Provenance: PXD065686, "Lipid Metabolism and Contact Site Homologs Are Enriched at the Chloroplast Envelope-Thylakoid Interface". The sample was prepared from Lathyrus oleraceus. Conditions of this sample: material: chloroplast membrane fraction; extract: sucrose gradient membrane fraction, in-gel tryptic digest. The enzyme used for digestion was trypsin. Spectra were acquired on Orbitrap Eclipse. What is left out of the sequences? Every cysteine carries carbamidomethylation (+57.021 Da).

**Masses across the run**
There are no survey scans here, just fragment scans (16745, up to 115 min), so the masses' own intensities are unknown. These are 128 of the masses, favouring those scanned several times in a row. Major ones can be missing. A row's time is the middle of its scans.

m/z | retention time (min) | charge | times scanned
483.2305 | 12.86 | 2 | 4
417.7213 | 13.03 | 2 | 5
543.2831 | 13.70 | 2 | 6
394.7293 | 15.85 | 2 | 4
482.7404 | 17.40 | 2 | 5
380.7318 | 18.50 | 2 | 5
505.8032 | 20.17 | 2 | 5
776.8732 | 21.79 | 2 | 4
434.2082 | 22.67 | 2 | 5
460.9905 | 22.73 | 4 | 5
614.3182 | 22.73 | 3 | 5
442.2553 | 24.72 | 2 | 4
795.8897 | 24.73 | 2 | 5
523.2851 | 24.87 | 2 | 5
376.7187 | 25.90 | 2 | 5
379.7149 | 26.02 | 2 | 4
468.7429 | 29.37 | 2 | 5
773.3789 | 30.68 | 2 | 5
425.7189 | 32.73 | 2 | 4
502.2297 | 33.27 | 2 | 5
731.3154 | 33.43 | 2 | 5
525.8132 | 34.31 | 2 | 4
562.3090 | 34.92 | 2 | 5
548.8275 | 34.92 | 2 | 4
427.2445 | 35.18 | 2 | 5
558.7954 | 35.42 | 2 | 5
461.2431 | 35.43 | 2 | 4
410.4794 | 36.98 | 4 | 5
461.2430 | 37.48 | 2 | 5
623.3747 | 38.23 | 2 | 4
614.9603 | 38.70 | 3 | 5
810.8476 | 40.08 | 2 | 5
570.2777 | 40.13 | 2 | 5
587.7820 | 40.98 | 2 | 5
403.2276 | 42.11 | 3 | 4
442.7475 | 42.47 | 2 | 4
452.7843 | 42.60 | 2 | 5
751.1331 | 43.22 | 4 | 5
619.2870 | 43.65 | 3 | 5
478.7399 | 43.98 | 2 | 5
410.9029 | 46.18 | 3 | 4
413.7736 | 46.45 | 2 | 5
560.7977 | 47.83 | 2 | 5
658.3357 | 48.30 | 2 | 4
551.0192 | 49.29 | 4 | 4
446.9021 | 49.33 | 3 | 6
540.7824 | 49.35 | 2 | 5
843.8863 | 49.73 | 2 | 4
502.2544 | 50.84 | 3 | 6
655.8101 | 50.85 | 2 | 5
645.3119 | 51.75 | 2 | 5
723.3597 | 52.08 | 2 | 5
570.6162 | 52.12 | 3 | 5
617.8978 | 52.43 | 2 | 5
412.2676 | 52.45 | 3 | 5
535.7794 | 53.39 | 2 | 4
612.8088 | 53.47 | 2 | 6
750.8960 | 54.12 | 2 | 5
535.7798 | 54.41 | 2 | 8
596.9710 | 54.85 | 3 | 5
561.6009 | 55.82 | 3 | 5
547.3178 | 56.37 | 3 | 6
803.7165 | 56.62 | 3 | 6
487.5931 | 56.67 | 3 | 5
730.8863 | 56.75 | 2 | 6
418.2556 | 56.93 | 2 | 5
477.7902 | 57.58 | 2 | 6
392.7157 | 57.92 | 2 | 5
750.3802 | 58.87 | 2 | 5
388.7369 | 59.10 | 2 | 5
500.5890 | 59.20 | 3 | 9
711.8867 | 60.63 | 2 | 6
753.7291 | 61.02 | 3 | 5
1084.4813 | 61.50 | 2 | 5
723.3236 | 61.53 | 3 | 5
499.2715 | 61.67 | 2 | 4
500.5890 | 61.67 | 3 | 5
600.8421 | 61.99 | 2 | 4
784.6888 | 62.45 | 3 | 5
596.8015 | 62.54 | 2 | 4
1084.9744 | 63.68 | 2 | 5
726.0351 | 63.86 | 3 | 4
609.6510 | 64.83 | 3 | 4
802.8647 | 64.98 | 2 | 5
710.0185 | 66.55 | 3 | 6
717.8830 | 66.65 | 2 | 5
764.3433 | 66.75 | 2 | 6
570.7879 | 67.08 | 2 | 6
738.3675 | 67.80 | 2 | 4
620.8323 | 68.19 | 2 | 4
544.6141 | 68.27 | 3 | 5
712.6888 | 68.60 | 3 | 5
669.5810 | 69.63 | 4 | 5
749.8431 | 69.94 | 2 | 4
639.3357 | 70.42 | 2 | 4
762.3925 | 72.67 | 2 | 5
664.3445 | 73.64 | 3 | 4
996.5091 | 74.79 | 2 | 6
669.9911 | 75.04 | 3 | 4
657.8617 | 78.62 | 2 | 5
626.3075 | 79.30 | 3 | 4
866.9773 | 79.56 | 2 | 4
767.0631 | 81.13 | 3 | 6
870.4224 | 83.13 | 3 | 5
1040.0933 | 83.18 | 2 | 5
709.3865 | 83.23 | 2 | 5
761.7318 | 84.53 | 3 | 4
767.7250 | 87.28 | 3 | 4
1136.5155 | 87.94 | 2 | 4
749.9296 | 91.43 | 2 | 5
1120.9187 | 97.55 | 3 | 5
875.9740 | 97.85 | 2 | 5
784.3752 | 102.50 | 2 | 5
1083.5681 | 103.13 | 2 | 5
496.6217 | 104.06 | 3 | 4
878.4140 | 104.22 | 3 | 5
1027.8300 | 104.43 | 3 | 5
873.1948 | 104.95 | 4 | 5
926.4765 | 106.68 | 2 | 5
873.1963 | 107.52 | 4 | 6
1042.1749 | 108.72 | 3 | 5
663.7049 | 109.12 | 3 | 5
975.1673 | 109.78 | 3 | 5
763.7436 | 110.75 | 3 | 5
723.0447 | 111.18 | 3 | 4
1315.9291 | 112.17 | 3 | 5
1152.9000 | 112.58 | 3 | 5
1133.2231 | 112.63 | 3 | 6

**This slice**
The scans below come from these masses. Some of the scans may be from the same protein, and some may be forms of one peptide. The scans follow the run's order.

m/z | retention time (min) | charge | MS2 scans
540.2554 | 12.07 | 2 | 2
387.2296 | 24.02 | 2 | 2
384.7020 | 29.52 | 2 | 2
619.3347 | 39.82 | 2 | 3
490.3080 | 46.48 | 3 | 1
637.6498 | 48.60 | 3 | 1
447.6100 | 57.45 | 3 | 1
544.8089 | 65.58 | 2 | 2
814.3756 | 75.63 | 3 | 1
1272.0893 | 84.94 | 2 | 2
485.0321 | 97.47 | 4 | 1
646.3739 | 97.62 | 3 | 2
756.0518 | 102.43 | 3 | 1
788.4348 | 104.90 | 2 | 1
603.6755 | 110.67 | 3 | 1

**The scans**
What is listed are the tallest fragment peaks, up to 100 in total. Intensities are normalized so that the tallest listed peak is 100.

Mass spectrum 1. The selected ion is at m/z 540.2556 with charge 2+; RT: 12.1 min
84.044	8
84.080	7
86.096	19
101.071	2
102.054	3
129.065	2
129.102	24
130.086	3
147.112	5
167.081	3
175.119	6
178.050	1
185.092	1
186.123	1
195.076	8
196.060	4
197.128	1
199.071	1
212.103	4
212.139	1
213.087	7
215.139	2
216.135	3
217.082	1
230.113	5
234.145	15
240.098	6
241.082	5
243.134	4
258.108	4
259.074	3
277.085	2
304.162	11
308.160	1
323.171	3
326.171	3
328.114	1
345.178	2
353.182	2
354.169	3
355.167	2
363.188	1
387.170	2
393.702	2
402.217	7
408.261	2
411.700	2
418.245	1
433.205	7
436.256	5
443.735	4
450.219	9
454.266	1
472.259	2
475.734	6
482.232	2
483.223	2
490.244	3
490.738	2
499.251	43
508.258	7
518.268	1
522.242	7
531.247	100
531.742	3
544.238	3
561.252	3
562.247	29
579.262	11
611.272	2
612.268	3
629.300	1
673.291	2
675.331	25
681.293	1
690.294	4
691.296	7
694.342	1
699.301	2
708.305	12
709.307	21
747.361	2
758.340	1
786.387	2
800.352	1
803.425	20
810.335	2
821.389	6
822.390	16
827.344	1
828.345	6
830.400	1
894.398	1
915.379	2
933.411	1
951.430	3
Annotation: imm(E-H2O) (84.044); imm(K-NH3) (84.080); imm(L/I) (86.096); a1 (102.054); y1 (175.119); b2-CH4SO (213.087); int(IE-CO) (215.139); int(IE) (243.134); b2-H2O (259.074); b2 (277.085); y2 (304.162); b3-H2O (387.170); y6-NH3²⁺ (393.702); y6²⁺ (402.217); y3 (433.205); y7-CH4SO²⁺ (443.735); b4-CH4SO (454.266); y7²⁺ (475.734); precursor-CH4SO²⁺ (508.258); b4 (518.268); precursor-H2O²⁺ (531.247); precursor-NH3²⁺ (531.742); y4-H2O (544.238); y4 (562.247); b5-H2O (629.300); y5 (675.331); b6-H2O (758.340); y6 (803.425)
Sequence: EM(ox)KIEEER 99%
Further peaks fit a co-eluting peptide: QEIEESESK, charge 2, m/z 539.75; its peaks: y1 (147.112); y2 (234.145); b2 (258.108); y3 (363.188); y4 (450.219); y5 (579.262); y6 (708.305); y7 (821.389)

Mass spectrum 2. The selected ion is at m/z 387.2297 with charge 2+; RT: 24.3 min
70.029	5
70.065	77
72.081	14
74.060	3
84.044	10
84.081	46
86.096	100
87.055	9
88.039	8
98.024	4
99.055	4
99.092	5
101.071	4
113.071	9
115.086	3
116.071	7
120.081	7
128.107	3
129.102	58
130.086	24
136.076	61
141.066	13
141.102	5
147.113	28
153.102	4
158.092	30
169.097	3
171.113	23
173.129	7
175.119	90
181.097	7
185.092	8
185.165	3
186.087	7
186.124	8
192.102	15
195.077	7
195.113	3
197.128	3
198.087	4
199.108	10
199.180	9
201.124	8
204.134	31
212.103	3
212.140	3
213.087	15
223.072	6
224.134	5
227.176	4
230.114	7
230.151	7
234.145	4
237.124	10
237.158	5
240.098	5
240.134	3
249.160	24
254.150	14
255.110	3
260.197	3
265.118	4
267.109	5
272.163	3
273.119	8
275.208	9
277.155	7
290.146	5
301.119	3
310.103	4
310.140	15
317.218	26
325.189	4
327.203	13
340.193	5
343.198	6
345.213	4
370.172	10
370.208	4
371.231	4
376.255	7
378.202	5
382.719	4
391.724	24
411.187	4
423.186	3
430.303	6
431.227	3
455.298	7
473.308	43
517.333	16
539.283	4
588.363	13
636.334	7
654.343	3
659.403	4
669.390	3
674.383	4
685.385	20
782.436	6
Annotation: imm(K-NH3) (84.081); imm(L/I) (86.096); a1 (87.055); y1-H2O (129.102); y1-NH3 (130.086); y1 (147.113); a2 (158.092); b2 (186.087); y2-H2O (186.124); y2 (204.134); int(AAS-H2O) (212.103); int(AAS) (230.114); b3-NH3 (240.098); y3 (317.218); int(AASL) (343.198); int(SLLG) (371.231); y4 (430.303); y5 (517.333); y7 (659.403)
Sequence: NAASLLGK 99%

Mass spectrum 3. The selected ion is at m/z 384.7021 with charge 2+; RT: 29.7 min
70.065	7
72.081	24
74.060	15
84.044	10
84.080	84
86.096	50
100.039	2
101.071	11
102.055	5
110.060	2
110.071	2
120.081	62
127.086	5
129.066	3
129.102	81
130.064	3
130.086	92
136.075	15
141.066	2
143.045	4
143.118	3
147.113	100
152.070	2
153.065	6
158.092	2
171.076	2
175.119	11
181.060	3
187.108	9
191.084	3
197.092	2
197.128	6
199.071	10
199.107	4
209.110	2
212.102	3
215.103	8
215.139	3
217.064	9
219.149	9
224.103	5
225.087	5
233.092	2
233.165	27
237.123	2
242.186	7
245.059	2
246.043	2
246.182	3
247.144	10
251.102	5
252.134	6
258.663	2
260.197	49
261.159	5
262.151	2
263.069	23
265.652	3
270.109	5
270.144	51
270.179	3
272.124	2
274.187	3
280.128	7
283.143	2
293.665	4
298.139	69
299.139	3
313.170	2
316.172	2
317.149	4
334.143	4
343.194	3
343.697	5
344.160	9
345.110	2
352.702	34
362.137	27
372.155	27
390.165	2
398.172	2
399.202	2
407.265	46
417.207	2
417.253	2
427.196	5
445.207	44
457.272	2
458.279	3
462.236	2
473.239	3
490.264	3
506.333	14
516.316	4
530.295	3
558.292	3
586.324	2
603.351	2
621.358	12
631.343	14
Annotation: -
Sequence: not identified

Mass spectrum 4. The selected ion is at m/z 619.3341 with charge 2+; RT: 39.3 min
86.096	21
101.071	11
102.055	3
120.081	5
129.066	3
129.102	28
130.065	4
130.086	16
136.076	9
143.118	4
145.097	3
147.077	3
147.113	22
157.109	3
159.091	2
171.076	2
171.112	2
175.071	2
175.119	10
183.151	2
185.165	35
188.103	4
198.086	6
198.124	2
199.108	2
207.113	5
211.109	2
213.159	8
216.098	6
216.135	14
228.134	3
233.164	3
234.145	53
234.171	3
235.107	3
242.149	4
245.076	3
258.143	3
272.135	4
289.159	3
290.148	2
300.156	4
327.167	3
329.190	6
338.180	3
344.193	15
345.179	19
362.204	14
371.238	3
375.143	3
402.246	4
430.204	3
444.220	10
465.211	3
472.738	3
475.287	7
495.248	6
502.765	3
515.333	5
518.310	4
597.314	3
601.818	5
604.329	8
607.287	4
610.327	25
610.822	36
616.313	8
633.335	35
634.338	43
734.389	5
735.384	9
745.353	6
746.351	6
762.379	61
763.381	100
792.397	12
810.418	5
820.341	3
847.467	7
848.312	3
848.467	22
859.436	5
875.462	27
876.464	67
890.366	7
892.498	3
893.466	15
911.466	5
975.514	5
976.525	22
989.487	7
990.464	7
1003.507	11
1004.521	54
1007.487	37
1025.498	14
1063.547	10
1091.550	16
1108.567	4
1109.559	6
Annotation: imm(L/I) (86.096); imm(Q) (101.071); imm(E) (102.055); imm(F) (120.081); y1-H2O (129.102); y1-NH3 (130.086); y1 (147.113); y2-H2O (216.135); y2 (234.145); y3-H2O (344.193); y3-NH3 (345.179); y3 (362.204); b3 (371.238); y4 (475.287); b4 (518.310); y5 (604.329); b5-NH3 (616.313); b5 (633.335); b5 M+1 (634.338); b6-NH3 (745.353); b6-NH3 M+1 (746.351); b6 (762.379); b6 M+1 (763.381); a7 (847.467); a7 M+1 (848.467); b7 (875.462); b7 M+1 (876.464)
Sequence: RLTFDEIQSK isolated at M+1 90%

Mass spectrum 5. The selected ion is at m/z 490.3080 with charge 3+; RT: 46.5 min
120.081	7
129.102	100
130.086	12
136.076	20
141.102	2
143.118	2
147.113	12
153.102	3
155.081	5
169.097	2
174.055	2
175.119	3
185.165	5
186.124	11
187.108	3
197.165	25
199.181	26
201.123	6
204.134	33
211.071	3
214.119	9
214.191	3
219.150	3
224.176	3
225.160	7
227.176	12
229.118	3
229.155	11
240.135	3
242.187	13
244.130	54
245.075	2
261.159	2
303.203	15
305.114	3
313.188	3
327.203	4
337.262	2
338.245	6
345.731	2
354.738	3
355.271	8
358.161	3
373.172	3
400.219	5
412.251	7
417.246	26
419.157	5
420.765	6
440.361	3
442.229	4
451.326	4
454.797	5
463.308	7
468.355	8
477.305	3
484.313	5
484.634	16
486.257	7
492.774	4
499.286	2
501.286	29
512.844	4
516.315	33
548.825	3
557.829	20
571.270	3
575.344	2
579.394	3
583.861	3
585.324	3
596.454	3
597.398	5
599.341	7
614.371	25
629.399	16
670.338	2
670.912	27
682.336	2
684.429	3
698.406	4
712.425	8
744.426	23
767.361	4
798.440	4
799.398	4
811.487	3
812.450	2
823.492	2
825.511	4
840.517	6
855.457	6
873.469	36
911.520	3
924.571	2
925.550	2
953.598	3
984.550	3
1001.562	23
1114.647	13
Annotation: y1-H2O (129.102); y1-NH3 (130.086); y1 (147.113); y2-H2O (186.124); y2-NH3 (187.108); int(II-CO) (199.181); int(DI-CO) (201.123); y2 (204.134); int(VN) (214.119); a2 (214.191); b2-H2O (224.176); b2-NH3 (225.160); int(II) (227.176); int(DI) (229.118); b2 (242.187); int(ED) (245.075); y3 (303.203); int(VNV) (313.188); int(IVN) (327.203); b3-H2O (337.262); b3-NH3 (338.245); b6-NH3²⁺ (354.738); b3 (355.271); int(EDI) (358.161); int(KED) (373.172); y4-NH3 (400.219); b7-NH3²⁺ (412.251); y4 (417.246); b7²⁺ (420.765); a4 (440.361); int(DIVN) (442.229); b4-NH3 (451.326); b4 (468.355); b8²⁺ (477.305); int(ILKE) (484.313); precursor-NH3³⁺ (484.634); int(LKED) (486.257); y9-NH3²⁺ (492.774); y5-NH3 (499.286); y9²⁺ (501.286); y5 (516.315); y10-H2O²⁺ (548.825); y10²⁺ (557.829); b10-NH3²⁺ (575.344); b10²⁺ (583.861); b5 (596.454); y11²⁺ (614.371); y6 (629.399); y12²⁺ (670.912); y7 (744.426); b7-NH3 (823.492); b7 (840.517); y8-H2O (855.457); y8 (873.469); b8 (953.598); y9 (1001.562); y10 (1114.647)
Sequence: KIILKEDIVNVGK 99%

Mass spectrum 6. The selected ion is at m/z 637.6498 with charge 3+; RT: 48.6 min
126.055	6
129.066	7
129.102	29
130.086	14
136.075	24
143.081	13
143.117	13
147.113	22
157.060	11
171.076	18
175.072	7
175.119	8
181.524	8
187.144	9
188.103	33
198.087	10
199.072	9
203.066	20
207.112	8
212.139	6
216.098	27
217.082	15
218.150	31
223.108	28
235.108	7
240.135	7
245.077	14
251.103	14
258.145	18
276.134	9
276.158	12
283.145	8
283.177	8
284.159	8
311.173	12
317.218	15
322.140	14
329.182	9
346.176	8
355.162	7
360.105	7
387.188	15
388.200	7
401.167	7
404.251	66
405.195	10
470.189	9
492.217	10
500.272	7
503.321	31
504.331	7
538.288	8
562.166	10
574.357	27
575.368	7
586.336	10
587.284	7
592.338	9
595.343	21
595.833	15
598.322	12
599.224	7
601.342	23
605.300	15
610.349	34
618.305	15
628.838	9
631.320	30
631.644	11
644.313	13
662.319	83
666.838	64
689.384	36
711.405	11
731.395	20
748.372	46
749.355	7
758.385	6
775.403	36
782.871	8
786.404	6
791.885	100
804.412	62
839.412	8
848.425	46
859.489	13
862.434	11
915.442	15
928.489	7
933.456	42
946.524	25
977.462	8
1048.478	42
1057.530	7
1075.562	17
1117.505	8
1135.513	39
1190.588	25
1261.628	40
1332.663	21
Annotation: y1-H2O (129.102); y1-NH3 (130.086); imm(Y) (136.075); y1 (147.113); a2 (188.103); b2-H2O (198.087); b2-NH3 (199.072); b2 (216.098); y2-H2O (258.145); y2 (276.158); b3-H2O (311.173); int(SYA) (322.140); b3 (329.182); y3-H2O (387.188); y3 (405.195); y9²⁺ (538.288); y10-NH3²⁺ (587.284); y5 (618.305); y11²⁺ (631.320); precursor-H2O³⁺ (631.644); y12²⁺ (666.838); y6 (731.395); y13²⁺ (748.372); y14-H2O²⁺ (782.871); y14²⁺ (791.885); y15-H2O²⁺ (839.412); y15²⁺ (848.425); y7 (859.489); y8 (946.524); y9 (1075.562); y10 (1190.588); y11 (1261.628); y12 (1332.663)
Sequence: NTLSYAADESKLNVEEK 99%
Further peaks fit a co-eluting peptide: M(ox)KSELGLSDEDDAVSVAK, charge 3, m/z 637.31; its peaks: y2 (218.150); y3 (317.218); y4 (404.251); b4 (492.217); y5 (503.321); y6 (574.357); b5 (605.300); b6 (662.319); y7 (689.384); b7 (775.403); y8 (804.412); b8 (862.434); y9 (933.456); b9 (977.462); y10 (1048.478); y11 (1135.513)

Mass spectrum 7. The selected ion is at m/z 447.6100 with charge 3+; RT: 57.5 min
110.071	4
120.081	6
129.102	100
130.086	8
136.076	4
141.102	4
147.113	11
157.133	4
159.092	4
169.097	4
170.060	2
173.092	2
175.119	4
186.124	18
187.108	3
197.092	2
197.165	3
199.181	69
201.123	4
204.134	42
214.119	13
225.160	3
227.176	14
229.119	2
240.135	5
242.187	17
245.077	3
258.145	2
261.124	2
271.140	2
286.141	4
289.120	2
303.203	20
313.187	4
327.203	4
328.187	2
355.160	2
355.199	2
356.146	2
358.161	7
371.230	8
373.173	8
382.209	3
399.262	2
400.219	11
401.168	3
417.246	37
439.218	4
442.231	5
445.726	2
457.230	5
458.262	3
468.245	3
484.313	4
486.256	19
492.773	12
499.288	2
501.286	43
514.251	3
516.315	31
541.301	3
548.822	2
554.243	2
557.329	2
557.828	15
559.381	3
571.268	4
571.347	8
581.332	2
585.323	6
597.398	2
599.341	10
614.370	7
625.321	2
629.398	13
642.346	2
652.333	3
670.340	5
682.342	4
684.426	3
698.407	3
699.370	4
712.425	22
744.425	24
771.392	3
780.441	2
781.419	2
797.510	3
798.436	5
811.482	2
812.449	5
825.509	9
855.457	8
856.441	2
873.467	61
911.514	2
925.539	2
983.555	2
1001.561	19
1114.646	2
Compared with scan 5, the neutral mass is about 128.09 Da lighter. Recurring here: scan 5's y6, y7, y8, y9, y9²⁺, y10, y10²⁺ and y11²⁺. Moved by the same mass: scan 5's b3 to 227.176 (b2 here), b7 to 712.425 (b6 here), b8 to 825.509 (b7 here).
Annotation: y1-H2O (129.102); y1-NH3 (130.086); y1 (147.113); y2-H2O (186.124); y2-NH3 (187.108); a2 (199.181); int(DI-CO) (201.123); y2 (204.134); int(VN) (214.119); b2 (227.176); int(DI) (229.119); int(KE-H2O) (240.135); int(LK) (242.187); int(ED) (245.077); int(KE) (258.145); int(NVG) (271.140); y3 (303.203); int(VNV) (313.187); int(IVN) (327.203); int(DIV) (328.187); int(KED-H2O) (355.160); int(EDI) (358.161); int(LKE) (371.230); int(KED) (373.173); y4-NH3 (400.219); y4 (417.246); int(DIVN) (442.231); int(EDIV) (457.230); int(ILKE) (484.313); int(LKED) (486.256); y9-NH3²⁺ (492.773); y5-NH3 (499.288); y9²⁺ (501.286); y5 (516.315); y10-H2O²⁺ (548.822); y10²⁺ (557.828); b5 (597.398); y11²⁺ (614.370); y6 (629.398); a6 (684.426); b6 (712.425); y7 (744.425); a7 (797.510); b7 (825.509); y8-H2O (855.457); y8-NH3 (856.441); y8 (873.467); y9-H2O (983.555); y9 (1001.561); y10 (1114.646)
Sequence: IILKEDIVNVGK 99%

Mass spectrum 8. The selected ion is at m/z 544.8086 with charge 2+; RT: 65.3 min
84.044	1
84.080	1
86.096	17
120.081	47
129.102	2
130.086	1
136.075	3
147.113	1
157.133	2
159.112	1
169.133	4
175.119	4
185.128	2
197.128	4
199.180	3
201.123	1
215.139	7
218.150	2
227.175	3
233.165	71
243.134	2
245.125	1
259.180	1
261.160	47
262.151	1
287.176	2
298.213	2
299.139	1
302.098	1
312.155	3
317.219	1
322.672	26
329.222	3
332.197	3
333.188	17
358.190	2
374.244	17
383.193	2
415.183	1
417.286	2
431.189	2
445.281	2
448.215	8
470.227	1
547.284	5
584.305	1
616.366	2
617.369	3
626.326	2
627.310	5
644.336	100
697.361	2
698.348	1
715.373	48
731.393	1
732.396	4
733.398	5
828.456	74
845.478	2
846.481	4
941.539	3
Annotation: imm(L/I) (86.096); imm(F) (120.081); int(LA-CO) (157.133); int(PV-CO) (169.133); y1 (175.119); int(LA) (185.128); int(PV) (197.128); int(LL-CO) (199.180); int(LL) (227.175); a2 (233.165); y2-NH3 (245.125); b2 (261.160); y2 (262.151); int(LLA) (298.213); int(PVD) (312.155); y6²⁺ (322.672); y3 (333.188); y7²⁺ (358.190); b3 (374.244); int(APVD) (383.193); a4 (417.286); y4-NH3 (431.189); b4 (445.281); y4 (448.215); int(PVDAS) (470.227); y5 (547.284); y6-H2O (626.326); y6-NH3 (627.310); y6 (644.336); y7-H2O (697.361); y7-NH3 (698.348); y7 (715.373); y8 (828.456); y9 (941.539)
Sequence: FLLAPVDASR 99%

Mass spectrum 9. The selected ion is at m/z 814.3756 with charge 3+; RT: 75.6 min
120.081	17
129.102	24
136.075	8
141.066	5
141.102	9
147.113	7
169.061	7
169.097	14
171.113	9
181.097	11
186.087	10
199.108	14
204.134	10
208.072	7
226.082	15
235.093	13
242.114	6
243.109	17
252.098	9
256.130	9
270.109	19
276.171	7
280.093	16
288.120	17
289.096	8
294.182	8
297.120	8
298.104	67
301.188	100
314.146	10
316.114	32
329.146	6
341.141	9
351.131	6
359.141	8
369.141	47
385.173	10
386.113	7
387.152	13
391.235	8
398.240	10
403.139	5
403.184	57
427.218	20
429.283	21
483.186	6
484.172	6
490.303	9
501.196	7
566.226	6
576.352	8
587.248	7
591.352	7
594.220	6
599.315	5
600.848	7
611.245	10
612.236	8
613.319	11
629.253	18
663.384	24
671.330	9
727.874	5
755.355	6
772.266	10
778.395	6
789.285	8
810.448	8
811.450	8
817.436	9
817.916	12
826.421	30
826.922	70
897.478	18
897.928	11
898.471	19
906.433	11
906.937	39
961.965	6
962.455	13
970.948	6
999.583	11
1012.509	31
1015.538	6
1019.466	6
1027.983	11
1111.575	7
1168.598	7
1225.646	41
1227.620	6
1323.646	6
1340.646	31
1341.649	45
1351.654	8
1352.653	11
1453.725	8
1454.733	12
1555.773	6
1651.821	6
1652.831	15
Annotation: -
Sequence: unknown

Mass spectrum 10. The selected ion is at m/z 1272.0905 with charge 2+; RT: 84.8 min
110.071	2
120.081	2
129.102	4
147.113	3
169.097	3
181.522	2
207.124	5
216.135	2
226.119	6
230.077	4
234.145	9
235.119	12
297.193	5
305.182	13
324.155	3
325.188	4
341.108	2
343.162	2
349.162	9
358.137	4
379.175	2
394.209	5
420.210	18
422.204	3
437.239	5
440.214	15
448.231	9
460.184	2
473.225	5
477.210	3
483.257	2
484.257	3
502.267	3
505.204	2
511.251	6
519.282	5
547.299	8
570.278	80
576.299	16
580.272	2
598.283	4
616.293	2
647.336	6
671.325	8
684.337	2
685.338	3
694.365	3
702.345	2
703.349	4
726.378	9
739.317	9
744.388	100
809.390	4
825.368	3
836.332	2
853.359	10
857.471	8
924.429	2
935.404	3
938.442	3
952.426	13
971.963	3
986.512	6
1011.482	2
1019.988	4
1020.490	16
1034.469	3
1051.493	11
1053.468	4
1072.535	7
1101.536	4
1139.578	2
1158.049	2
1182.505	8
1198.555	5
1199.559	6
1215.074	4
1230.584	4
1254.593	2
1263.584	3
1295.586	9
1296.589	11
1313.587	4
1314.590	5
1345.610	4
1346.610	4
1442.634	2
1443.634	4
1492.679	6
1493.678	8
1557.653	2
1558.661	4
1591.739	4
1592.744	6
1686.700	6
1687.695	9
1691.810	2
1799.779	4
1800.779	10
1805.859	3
Annotation: imm(H) (110.071); imm(F) (120.081); y1-H2O (129.102); y1 (147.113); y2-H2O (216.135); int(PAG) (226.119); y2 (234.145); y3 (305.182); int(PAGV) (325.188); int(AGVD) (343.162); int(PHN) (349.162); y4 (420.210); int(PAGVD) (440.214); int(PHNV) (448.231); int(PAGVDA) (511.251); y5 (519.282); int(PHNVV) (547.299); y6 (576.299); y7 (647.336); int(PHNVVF) (694.365); y8-H2O (726.378); y8 (744.388); y9 (857.471); y10 (986.512); y19-NH3²⁺ (1011.482); y19²⁺ (1019.988); y19²⁺ M+1 (1020.490); y11 (1101.536); b23²⁺ (1198.555); y12 (1230.584); b12-NH3 (1295.586); b12-NH3 M+1 (1296.589); y13 (1345.610); y13 M+1 (1346.610); y14 (1492.679); y14 M+1 (1493.678); y15 (1591.739); y15 M+1 (1592.744)
Sequence: NNAGFPHNVVFDEDEIPAGVDASK isolated at M+1 90%

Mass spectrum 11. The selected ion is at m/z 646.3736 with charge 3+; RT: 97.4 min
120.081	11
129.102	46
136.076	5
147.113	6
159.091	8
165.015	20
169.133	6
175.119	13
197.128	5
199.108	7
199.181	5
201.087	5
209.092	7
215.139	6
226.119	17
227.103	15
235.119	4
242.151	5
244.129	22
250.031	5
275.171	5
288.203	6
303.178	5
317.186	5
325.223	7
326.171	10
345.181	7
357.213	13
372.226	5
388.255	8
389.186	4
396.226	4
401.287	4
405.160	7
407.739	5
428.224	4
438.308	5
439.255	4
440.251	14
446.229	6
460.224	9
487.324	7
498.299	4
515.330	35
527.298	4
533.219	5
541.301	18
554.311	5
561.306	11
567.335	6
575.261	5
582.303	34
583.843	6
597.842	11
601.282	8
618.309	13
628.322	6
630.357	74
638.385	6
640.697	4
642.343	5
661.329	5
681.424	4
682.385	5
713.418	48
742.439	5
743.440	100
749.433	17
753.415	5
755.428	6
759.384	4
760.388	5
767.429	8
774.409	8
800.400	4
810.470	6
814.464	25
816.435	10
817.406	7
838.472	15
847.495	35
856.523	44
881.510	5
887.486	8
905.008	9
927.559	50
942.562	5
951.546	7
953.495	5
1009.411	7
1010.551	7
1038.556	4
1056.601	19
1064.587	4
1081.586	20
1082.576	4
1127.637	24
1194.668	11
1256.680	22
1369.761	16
Annotation: int(PV-CO) (169.133); y1 (175.119); int(PV) (197.128); int(EA) (201.087); b2-H2O (226.119); b2-NH3 (227.103); b2 (244.129); y2 (288.203); int(PVK) (325.223); y6²⁺ (372.226); y3 (401.287); int(PVKL) (438.308); b4 (440.251); y4-NH3 (498.299); y4 (515.330); b10²⁺ (541.301); b11²⁺ (597.842); y5 (630.357); int(PVKLEA) (638.385); precursor-NH3³⁺ (640.697); b6 (681.424); y6 (743.440); y13²⁺ (749.433); b7 (810.470); y15²⁺ (847.495); y7 (856.523); b8 (881.510); y16²⁺ (905.008); y8 (927.559); b9 (1010.551); y9 (1056.601); b10 (1081.586); y10 (1127.637); b11 (1194.668); y11 (1256.680); y12 (1369.761)
Sequence: KDPVKLEAEALLDNLIR 99%

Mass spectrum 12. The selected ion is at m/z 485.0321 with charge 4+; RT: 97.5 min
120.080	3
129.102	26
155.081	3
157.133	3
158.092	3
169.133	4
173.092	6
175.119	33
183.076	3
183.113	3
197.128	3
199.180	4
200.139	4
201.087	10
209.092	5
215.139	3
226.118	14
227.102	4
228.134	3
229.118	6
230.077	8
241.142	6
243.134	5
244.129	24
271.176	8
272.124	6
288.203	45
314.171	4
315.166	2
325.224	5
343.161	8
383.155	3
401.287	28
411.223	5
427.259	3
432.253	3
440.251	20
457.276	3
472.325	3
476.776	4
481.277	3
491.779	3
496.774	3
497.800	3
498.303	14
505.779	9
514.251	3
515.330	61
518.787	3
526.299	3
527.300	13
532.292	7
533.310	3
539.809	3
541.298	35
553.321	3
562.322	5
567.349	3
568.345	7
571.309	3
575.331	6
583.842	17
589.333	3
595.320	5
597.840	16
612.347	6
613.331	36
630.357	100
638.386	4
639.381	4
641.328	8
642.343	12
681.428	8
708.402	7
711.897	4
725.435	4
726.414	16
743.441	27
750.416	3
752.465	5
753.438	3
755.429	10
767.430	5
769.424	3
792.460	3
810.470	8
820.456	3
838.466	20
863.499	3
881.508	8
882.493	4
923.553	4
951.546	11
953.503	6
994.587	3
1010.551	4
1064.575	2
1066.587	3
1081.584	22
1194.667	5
Same neutral mass as scan 11, at another charge and at about the same time. Recurring here: scan 11's b11, b11²⁺, y1, y2, y3, y4, y5 and y6.
Annotation: y1-NH3 (158.092); int(PV-CO) (169.133); int(EA-CO) (173.092); y1 (175.119); int(EA-H2O) (183.076); int(PV) (197.128); int(NL-CO) (200.139); int(EA) (201.087); int(LE-CO) (215.139); b2-H2O (226.118); b2-NH3 (227.102); int(NL) (228.134); int(LD) (229.118); int(DN) (230.077); int(LE) (243.134); b2 (244.129); y2-NH3 (271.176); int(AEA) (272.124); y2 (288.203); int(LEA) (314.171); int(PVK) (325.224); int(LDN) (343.161); y3 (401.287); b8-H2O²⁺ (432.253); b4 (440.251); b9-H2O²⁺ (496.774); y4-NH3 (498.303); b9²⁺ (505.779); y4 (515.330); b10-H2O²⁺ (532.292); b10²⁺ (541.298); int(PVKLE) (567.349); b5 (568.345); b11²⁺ (597.840); y5-H2O (612.347); y5-NH3 (613.331); y5 (630.357); int(PVKLEA) (638.386); b6 (681.428); b13²⁺ (711.897); y6-H2O (725.435); y6-NH3 (726.414); y6 (743.441); b7-H2O (792.460); b7 (810.470); b8-H2O (863.499); b8 (881.508); b9 (1010.551); b10 (1081.584); b11 (1194.667)
Sequence: KDPVKLEAEALLDNLIR 99%

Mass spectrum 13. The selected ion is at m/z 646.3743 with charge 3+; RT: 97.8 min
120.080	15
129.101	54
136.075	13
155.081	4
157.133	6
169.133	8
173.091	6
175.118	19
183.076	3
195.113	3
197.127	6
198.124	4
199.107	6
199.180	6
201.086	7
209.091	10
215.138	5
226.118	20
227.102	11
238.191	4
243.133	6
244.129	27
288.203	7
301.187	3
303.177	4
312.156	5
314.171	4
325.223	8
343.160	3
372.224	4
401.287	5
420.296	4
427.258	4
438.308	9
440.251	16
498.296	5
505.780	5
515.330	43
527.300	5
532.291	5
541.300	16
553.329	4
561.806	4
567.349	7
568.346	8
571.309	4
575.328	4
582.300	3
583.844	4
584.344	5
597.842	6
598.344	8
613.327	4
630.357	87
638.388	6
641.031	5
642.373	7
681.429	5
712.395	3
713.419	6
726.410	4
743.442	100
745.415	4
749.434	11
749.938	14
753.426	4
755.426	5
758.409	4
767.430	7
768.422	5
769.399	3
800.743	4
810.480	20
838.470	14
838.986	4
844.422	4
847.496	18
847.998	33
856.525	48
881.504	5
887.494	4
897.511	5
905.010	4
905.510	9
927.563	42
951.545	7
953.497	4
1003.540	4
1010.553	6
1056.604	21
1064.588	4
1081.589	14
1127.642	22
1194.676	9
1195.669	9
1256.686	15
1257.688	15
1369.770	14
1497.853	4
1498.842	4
The same neutral mass as scan 12, in a different charge state and at about the same time. Recurring here: that scan's b11, b11²⁺, y1, y2, y3, y4, y5 and y6.
Annotation: int(PV-CO) (169.133); int(EA-CO) (173.091); y1 (175.118); int(EA-H2O) (183.076); int(PV) (197.127); int(EA) (201.086); int(LE-CO) (215.138); b2-H2O (226.118); b2-NH3 (227.102); int(LE) (243.133); b2 (244.129); y2 (288.203); int(DPV) (312.156); int(LEA) (314.171); int(PVK) (325.223); int(LDN) (343.160); y6²⁺ (372.224); y3 (401.287); int(EALL) (427.258); int(PVKL) (438.308); b4 (440.251); b9²⁺ (505.780); y4 (515.330); b10-H2O²⁺ (532.291); b10²⁺ (541.300); int(PVKLE) (567.349); b5 (568.346); b11²⁺ (597.842); b11²⁺ M+1 (598.344); y5-NH3 (613.327); y5 (630.357); int(PVKLEA) (638.388); b6 (681.429); y6-NH3 (726.410); y6 (743.442); y13²⁺ (749.434); y13²⁺ M+1 (749.938); b7 (810.480); y15-NH3²⁺ (838.986); y15²⁺ (847.496); y15²⁺ M+1 (847.998); y7 (856.525); b8 (881.504); y16²⁺ (905.010); y8 (927.563); b9 (1010.553); y9 (1056.604); b10 (1081.589); y10 (1127.642); b11 (1194.676); b11 M+1 (1195.669); y11 (1256.686); y11 M+1 (1257.688); y12 (1369.770); y13 (1497.853)
Sequence: KDPVKLEAEALLDNLIR 99%

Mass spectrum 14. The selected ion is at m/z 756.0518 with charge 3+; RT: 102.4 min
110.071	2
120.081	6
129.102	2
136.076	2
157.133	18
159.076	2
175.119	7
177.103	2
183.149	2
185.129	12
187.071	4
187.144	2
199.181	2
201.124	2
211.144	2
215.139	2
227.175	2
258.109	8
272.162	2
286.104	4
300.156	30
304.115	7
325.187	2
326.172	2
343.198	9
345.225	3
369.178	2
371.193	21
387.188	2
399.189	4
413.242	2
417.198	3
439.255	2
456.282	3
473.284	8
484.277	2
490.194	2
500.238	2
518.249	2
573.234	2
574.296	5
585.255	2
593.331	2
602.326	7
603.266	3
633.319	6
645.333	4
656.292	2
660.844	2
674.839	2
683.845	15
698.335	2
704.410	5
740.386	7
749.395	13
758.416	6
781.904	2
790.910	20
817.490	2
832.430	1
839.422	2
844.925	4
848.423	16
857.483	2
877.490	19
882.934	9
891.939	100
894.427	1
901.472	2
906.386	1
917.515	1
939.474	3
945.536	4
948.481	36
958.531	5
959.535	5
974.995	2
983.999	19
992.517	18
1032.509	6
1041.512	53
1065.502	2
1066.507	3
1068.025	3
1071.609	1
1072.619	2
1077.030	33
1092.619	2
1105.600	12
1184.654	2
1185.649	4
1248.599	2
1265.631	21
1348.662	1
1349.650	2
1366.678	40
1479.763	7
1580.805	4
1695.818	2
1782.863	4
Annotation: imm(F) (120.081); a2 (157.133); int(AD-CO) (159.076); y1 (175.119); b2 (185.129); int(AD) (187.071); int(TI-CO) (187.144); int(IS) (201.124); int(TI) (215.139); int(EQ) (258.109); a3 (272.162); int(SDT-H2O) (286.104); b3 (300.156); int(SDT) (304.115); a4 (343.198); y3 (345.225); b4 (371.193); int(DAIS) (387.188); int(ISDT) (417.198); a5 (456.282); y4 (473.284); b5 (484.277); int(TCLD) (490.194); y5 (602.326); y10²⁺ (633.319); y11-H2O²⁺ (674.839); y11²⁺ (683.845); y12²⁺ (740.386); y6 (749.395); y13-H2O²⁺ (781.904); y13²⁺ (790.910); y14-H2O²⁺ (839.422); y14²⁺ (848.423); y7 (877.490); y15-H2O²⁺ (882.934); y15²⁺ (891.939); y16-H2O²⁺ (939.474); y16²⁺ (948.481); y17-H2O²⁺ (974.995); y17²⁺ (983.999); y8 (992.517); y18-H2O²⁺ (1032.509); y18²⁺ (1041.512); y19-H2O²⁺ (1068.025); y19²⁺ (1077.030); y9 (1105.600); y10-NH3 (1248.599); y10 (1265.631); y11-H2O (1348.662); y11-NH3 (1349.650); y11 (1366.678); y12 (1479.763); y13 (1580.805); y15 (1782.863)
Sequence: IADAISDTITCLDKFEQGIR 99%

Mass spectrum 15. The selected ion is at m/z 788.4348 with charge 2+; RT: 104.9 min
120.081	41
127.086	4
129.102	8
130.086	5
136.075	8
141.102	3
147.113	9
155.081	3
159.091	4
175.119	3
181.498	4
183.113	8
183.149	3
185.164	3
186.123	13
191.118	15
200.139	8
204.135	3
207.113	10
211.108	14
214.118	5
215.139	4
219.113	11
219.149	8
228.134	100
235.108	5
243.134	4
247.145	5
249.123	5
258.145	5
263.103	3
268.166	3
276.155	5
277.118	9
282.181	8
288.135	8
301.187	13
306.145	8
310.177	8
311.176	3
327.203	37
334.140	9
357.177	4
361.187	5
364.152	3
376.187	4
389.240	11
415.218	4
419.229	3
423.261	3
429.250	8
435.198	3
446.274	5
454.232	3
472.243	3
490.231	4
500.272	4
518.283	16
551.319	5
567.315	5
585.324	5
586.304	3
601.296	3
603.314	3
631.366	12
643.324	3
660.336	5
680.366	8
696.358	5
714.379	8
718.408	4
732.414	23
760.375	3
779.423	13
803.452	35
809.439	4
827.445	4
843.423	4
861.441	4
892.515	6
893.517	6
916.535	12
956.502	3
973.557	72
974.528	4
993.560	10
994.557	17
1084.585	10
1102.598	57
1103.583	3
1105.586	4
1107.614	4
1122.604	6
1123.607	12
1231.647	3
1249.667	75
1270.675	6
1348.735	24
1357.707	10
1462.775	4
Annotation: imm(F) (120.081); y1-H2O (129.102); y1-NH3 (130.086); y1 (147.113); int(NV-CO) (186.123); a2 (200.139); b2-NH3 (211.108); int(NV) (214.118); int(TL) (215.139); int(VF-CO) (219.149); b2 (228.134); int(LE) (243.134); int(VF) (247.145); int(FE-CO) (249.123); y2-H2O (258.145); y2 (276.155); int(FE) (277.118); b3-NH3 (310.177); b3 (327.203); int(FEG) (334.140); int(NVF) (361.187); int(VFE) (376.187); y3 (389.240); int(ATLE) (415.218); int(NVFE) (490.231); y4-H2O (500.272); y4 (518.283); b5 (603.314); y5 (631.366); b6 (660.336); y6 (732.414); precursor-H2O²⁺ (779.423); y7 (803.452); y8 (916.535); y9 (973.557); y10-H2O (1084.585); y10 (1102.598); y11-H2O (1231.647); y11 (1249.667); y12 (1348.735); y13 (1462.775)
Sequence: INVFEGLATLELEK 99%
Further peaks fit a co-eluting peptide: FASFETIVEQIYK, charge 2, m/z 787.91; its peaks: b2 (219.113); b3 (306.145); y3 (423.261); y4 (551.319); y5 (680.366); y7 (892.515); y8 (993.560); y9 (1122.604)

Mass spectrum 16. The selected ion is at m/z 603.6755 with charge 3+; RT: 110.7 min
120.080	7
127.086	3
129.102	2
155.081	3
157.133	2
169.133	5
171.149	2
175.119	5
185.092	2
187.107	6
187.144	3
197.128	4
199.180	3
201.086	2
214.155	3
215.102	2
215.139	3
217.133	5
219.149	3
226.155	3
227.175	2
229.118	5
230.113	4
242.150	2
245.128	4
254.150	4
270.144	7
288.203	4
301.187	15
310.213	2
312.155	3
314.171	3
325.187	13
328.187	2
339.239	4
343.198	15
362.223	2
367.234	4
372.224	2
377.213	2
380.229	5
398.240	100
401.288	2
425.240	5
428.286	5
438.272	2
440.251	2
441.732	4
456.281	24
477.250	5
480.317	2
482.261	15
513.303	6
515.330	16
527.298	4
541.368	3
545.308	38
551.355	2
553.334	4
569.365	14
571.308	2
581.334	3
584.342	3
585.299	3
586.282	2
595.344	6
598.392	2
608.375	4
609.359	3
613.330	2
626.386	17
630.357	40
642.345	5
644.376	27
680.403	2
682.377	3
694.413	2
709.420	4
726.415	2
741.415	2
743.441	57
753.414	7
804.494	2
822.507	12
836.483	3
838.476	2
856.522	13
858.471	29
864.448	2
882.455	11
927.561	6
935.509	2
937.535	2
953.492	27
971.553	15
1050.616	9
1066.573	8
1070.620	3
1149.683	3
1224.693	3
Compared with scan 11, this peptide measures about 128.09 Da lighter. Shared peaks include scan 11's y2, y3, y4, y5, y6, y6²⁺, y7 and y8. Moved by the same mass: scan 11's b4 to 312.155 (b3 here), b6 to 553.334 (b5 here), b7 to 682.377 (b6 here), b8 to 753.414 (b7 here), b9 to 882.455 (b8 here).
Annotation: y1 (175.119); a2 (185.092); y2 (288.203); b3 (312.155); int(LEA) (314.171); y6²⁺ (372.224); b7²⁺ (377.213); y3 (401.288); b4 (440.251); b8²⁺ (441.732); b9²⁺ (477.250); y4 (515.330); b5 (553.334); b11-H2O²⁺ (581.334); y5-NH3 (613.330); y5 (630.357); b6 (682.377); y6-NH3 (726.415); y6 (743.441); b7 (753.414); y7 (856.522); b8-H2O (864.448); b8 (882.455); y8 (927.561); b9 (953.492); b10 (1066.573)
Sequence: DPVKLEAEALLDNLIR 99%

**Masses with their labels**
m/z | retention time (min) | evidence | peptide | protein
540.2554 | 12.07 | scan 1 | EM(ox)KIEEER | RPL9
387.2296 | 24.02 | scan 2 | NAASLLGK | Uncharacterized protein (A0A9D4WK44)
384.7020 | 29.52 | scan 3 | unknown | -
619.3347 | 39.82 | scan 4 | RLTFDEIQSK isolated at M+1 | PSBO
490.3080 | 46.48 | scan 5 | KIILKEDIVNVGK | RPL9
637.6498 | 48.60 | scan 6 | NTLSYAADESKLNVEEK | FAX1
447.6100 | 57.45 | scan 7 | IILKEDIVNVGK | RPL9
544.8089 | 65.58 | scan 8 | FLLAPVDASR | Uncharacterized protein (A0A9D4WK44)
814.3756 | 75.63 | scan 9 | unknown | -
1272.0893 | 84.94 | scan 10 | NNAGFPHNVVFDEDEIPAGVDASK isolated at M+1 | PETE
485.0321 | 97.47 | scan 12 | KDPVKLEAEALLDNLIR | Uncharacterized protein (A0A9D4WK44)
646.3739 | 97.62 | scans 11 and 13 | KDPVKLEAEALLDNLIR | Uncharacterized protein (A0A9D4WK44)
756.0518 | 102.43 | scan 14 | IADAISDTITCLDKFEQGIR | Uncharacterized protein (A0A9D4WK44)
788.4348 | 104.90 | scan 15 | INVFEGLATLELEK | HMA domain-containing protein (A0A9D5BGP6)
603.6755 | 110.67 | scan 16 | DPVKLEAEALLDNLIR | Uncharacterized protein (A0A9D4WK44)

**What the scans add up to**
- Scans 1, 5 and 7: 3 peptides of Large ribosomal subunit protein bL9c (RPL9, P11894). These scans cover residues 48-60 and 92-99 of its 194 residues.
- Scans 2, 8, 11, 12, 13, 14 and 16: 5 peptides of Uncharacterized protein (KIW84_050541, A0A9D4WK44). These scans cover residues 78-87, 151-175 and 198-217 of its 222 residues.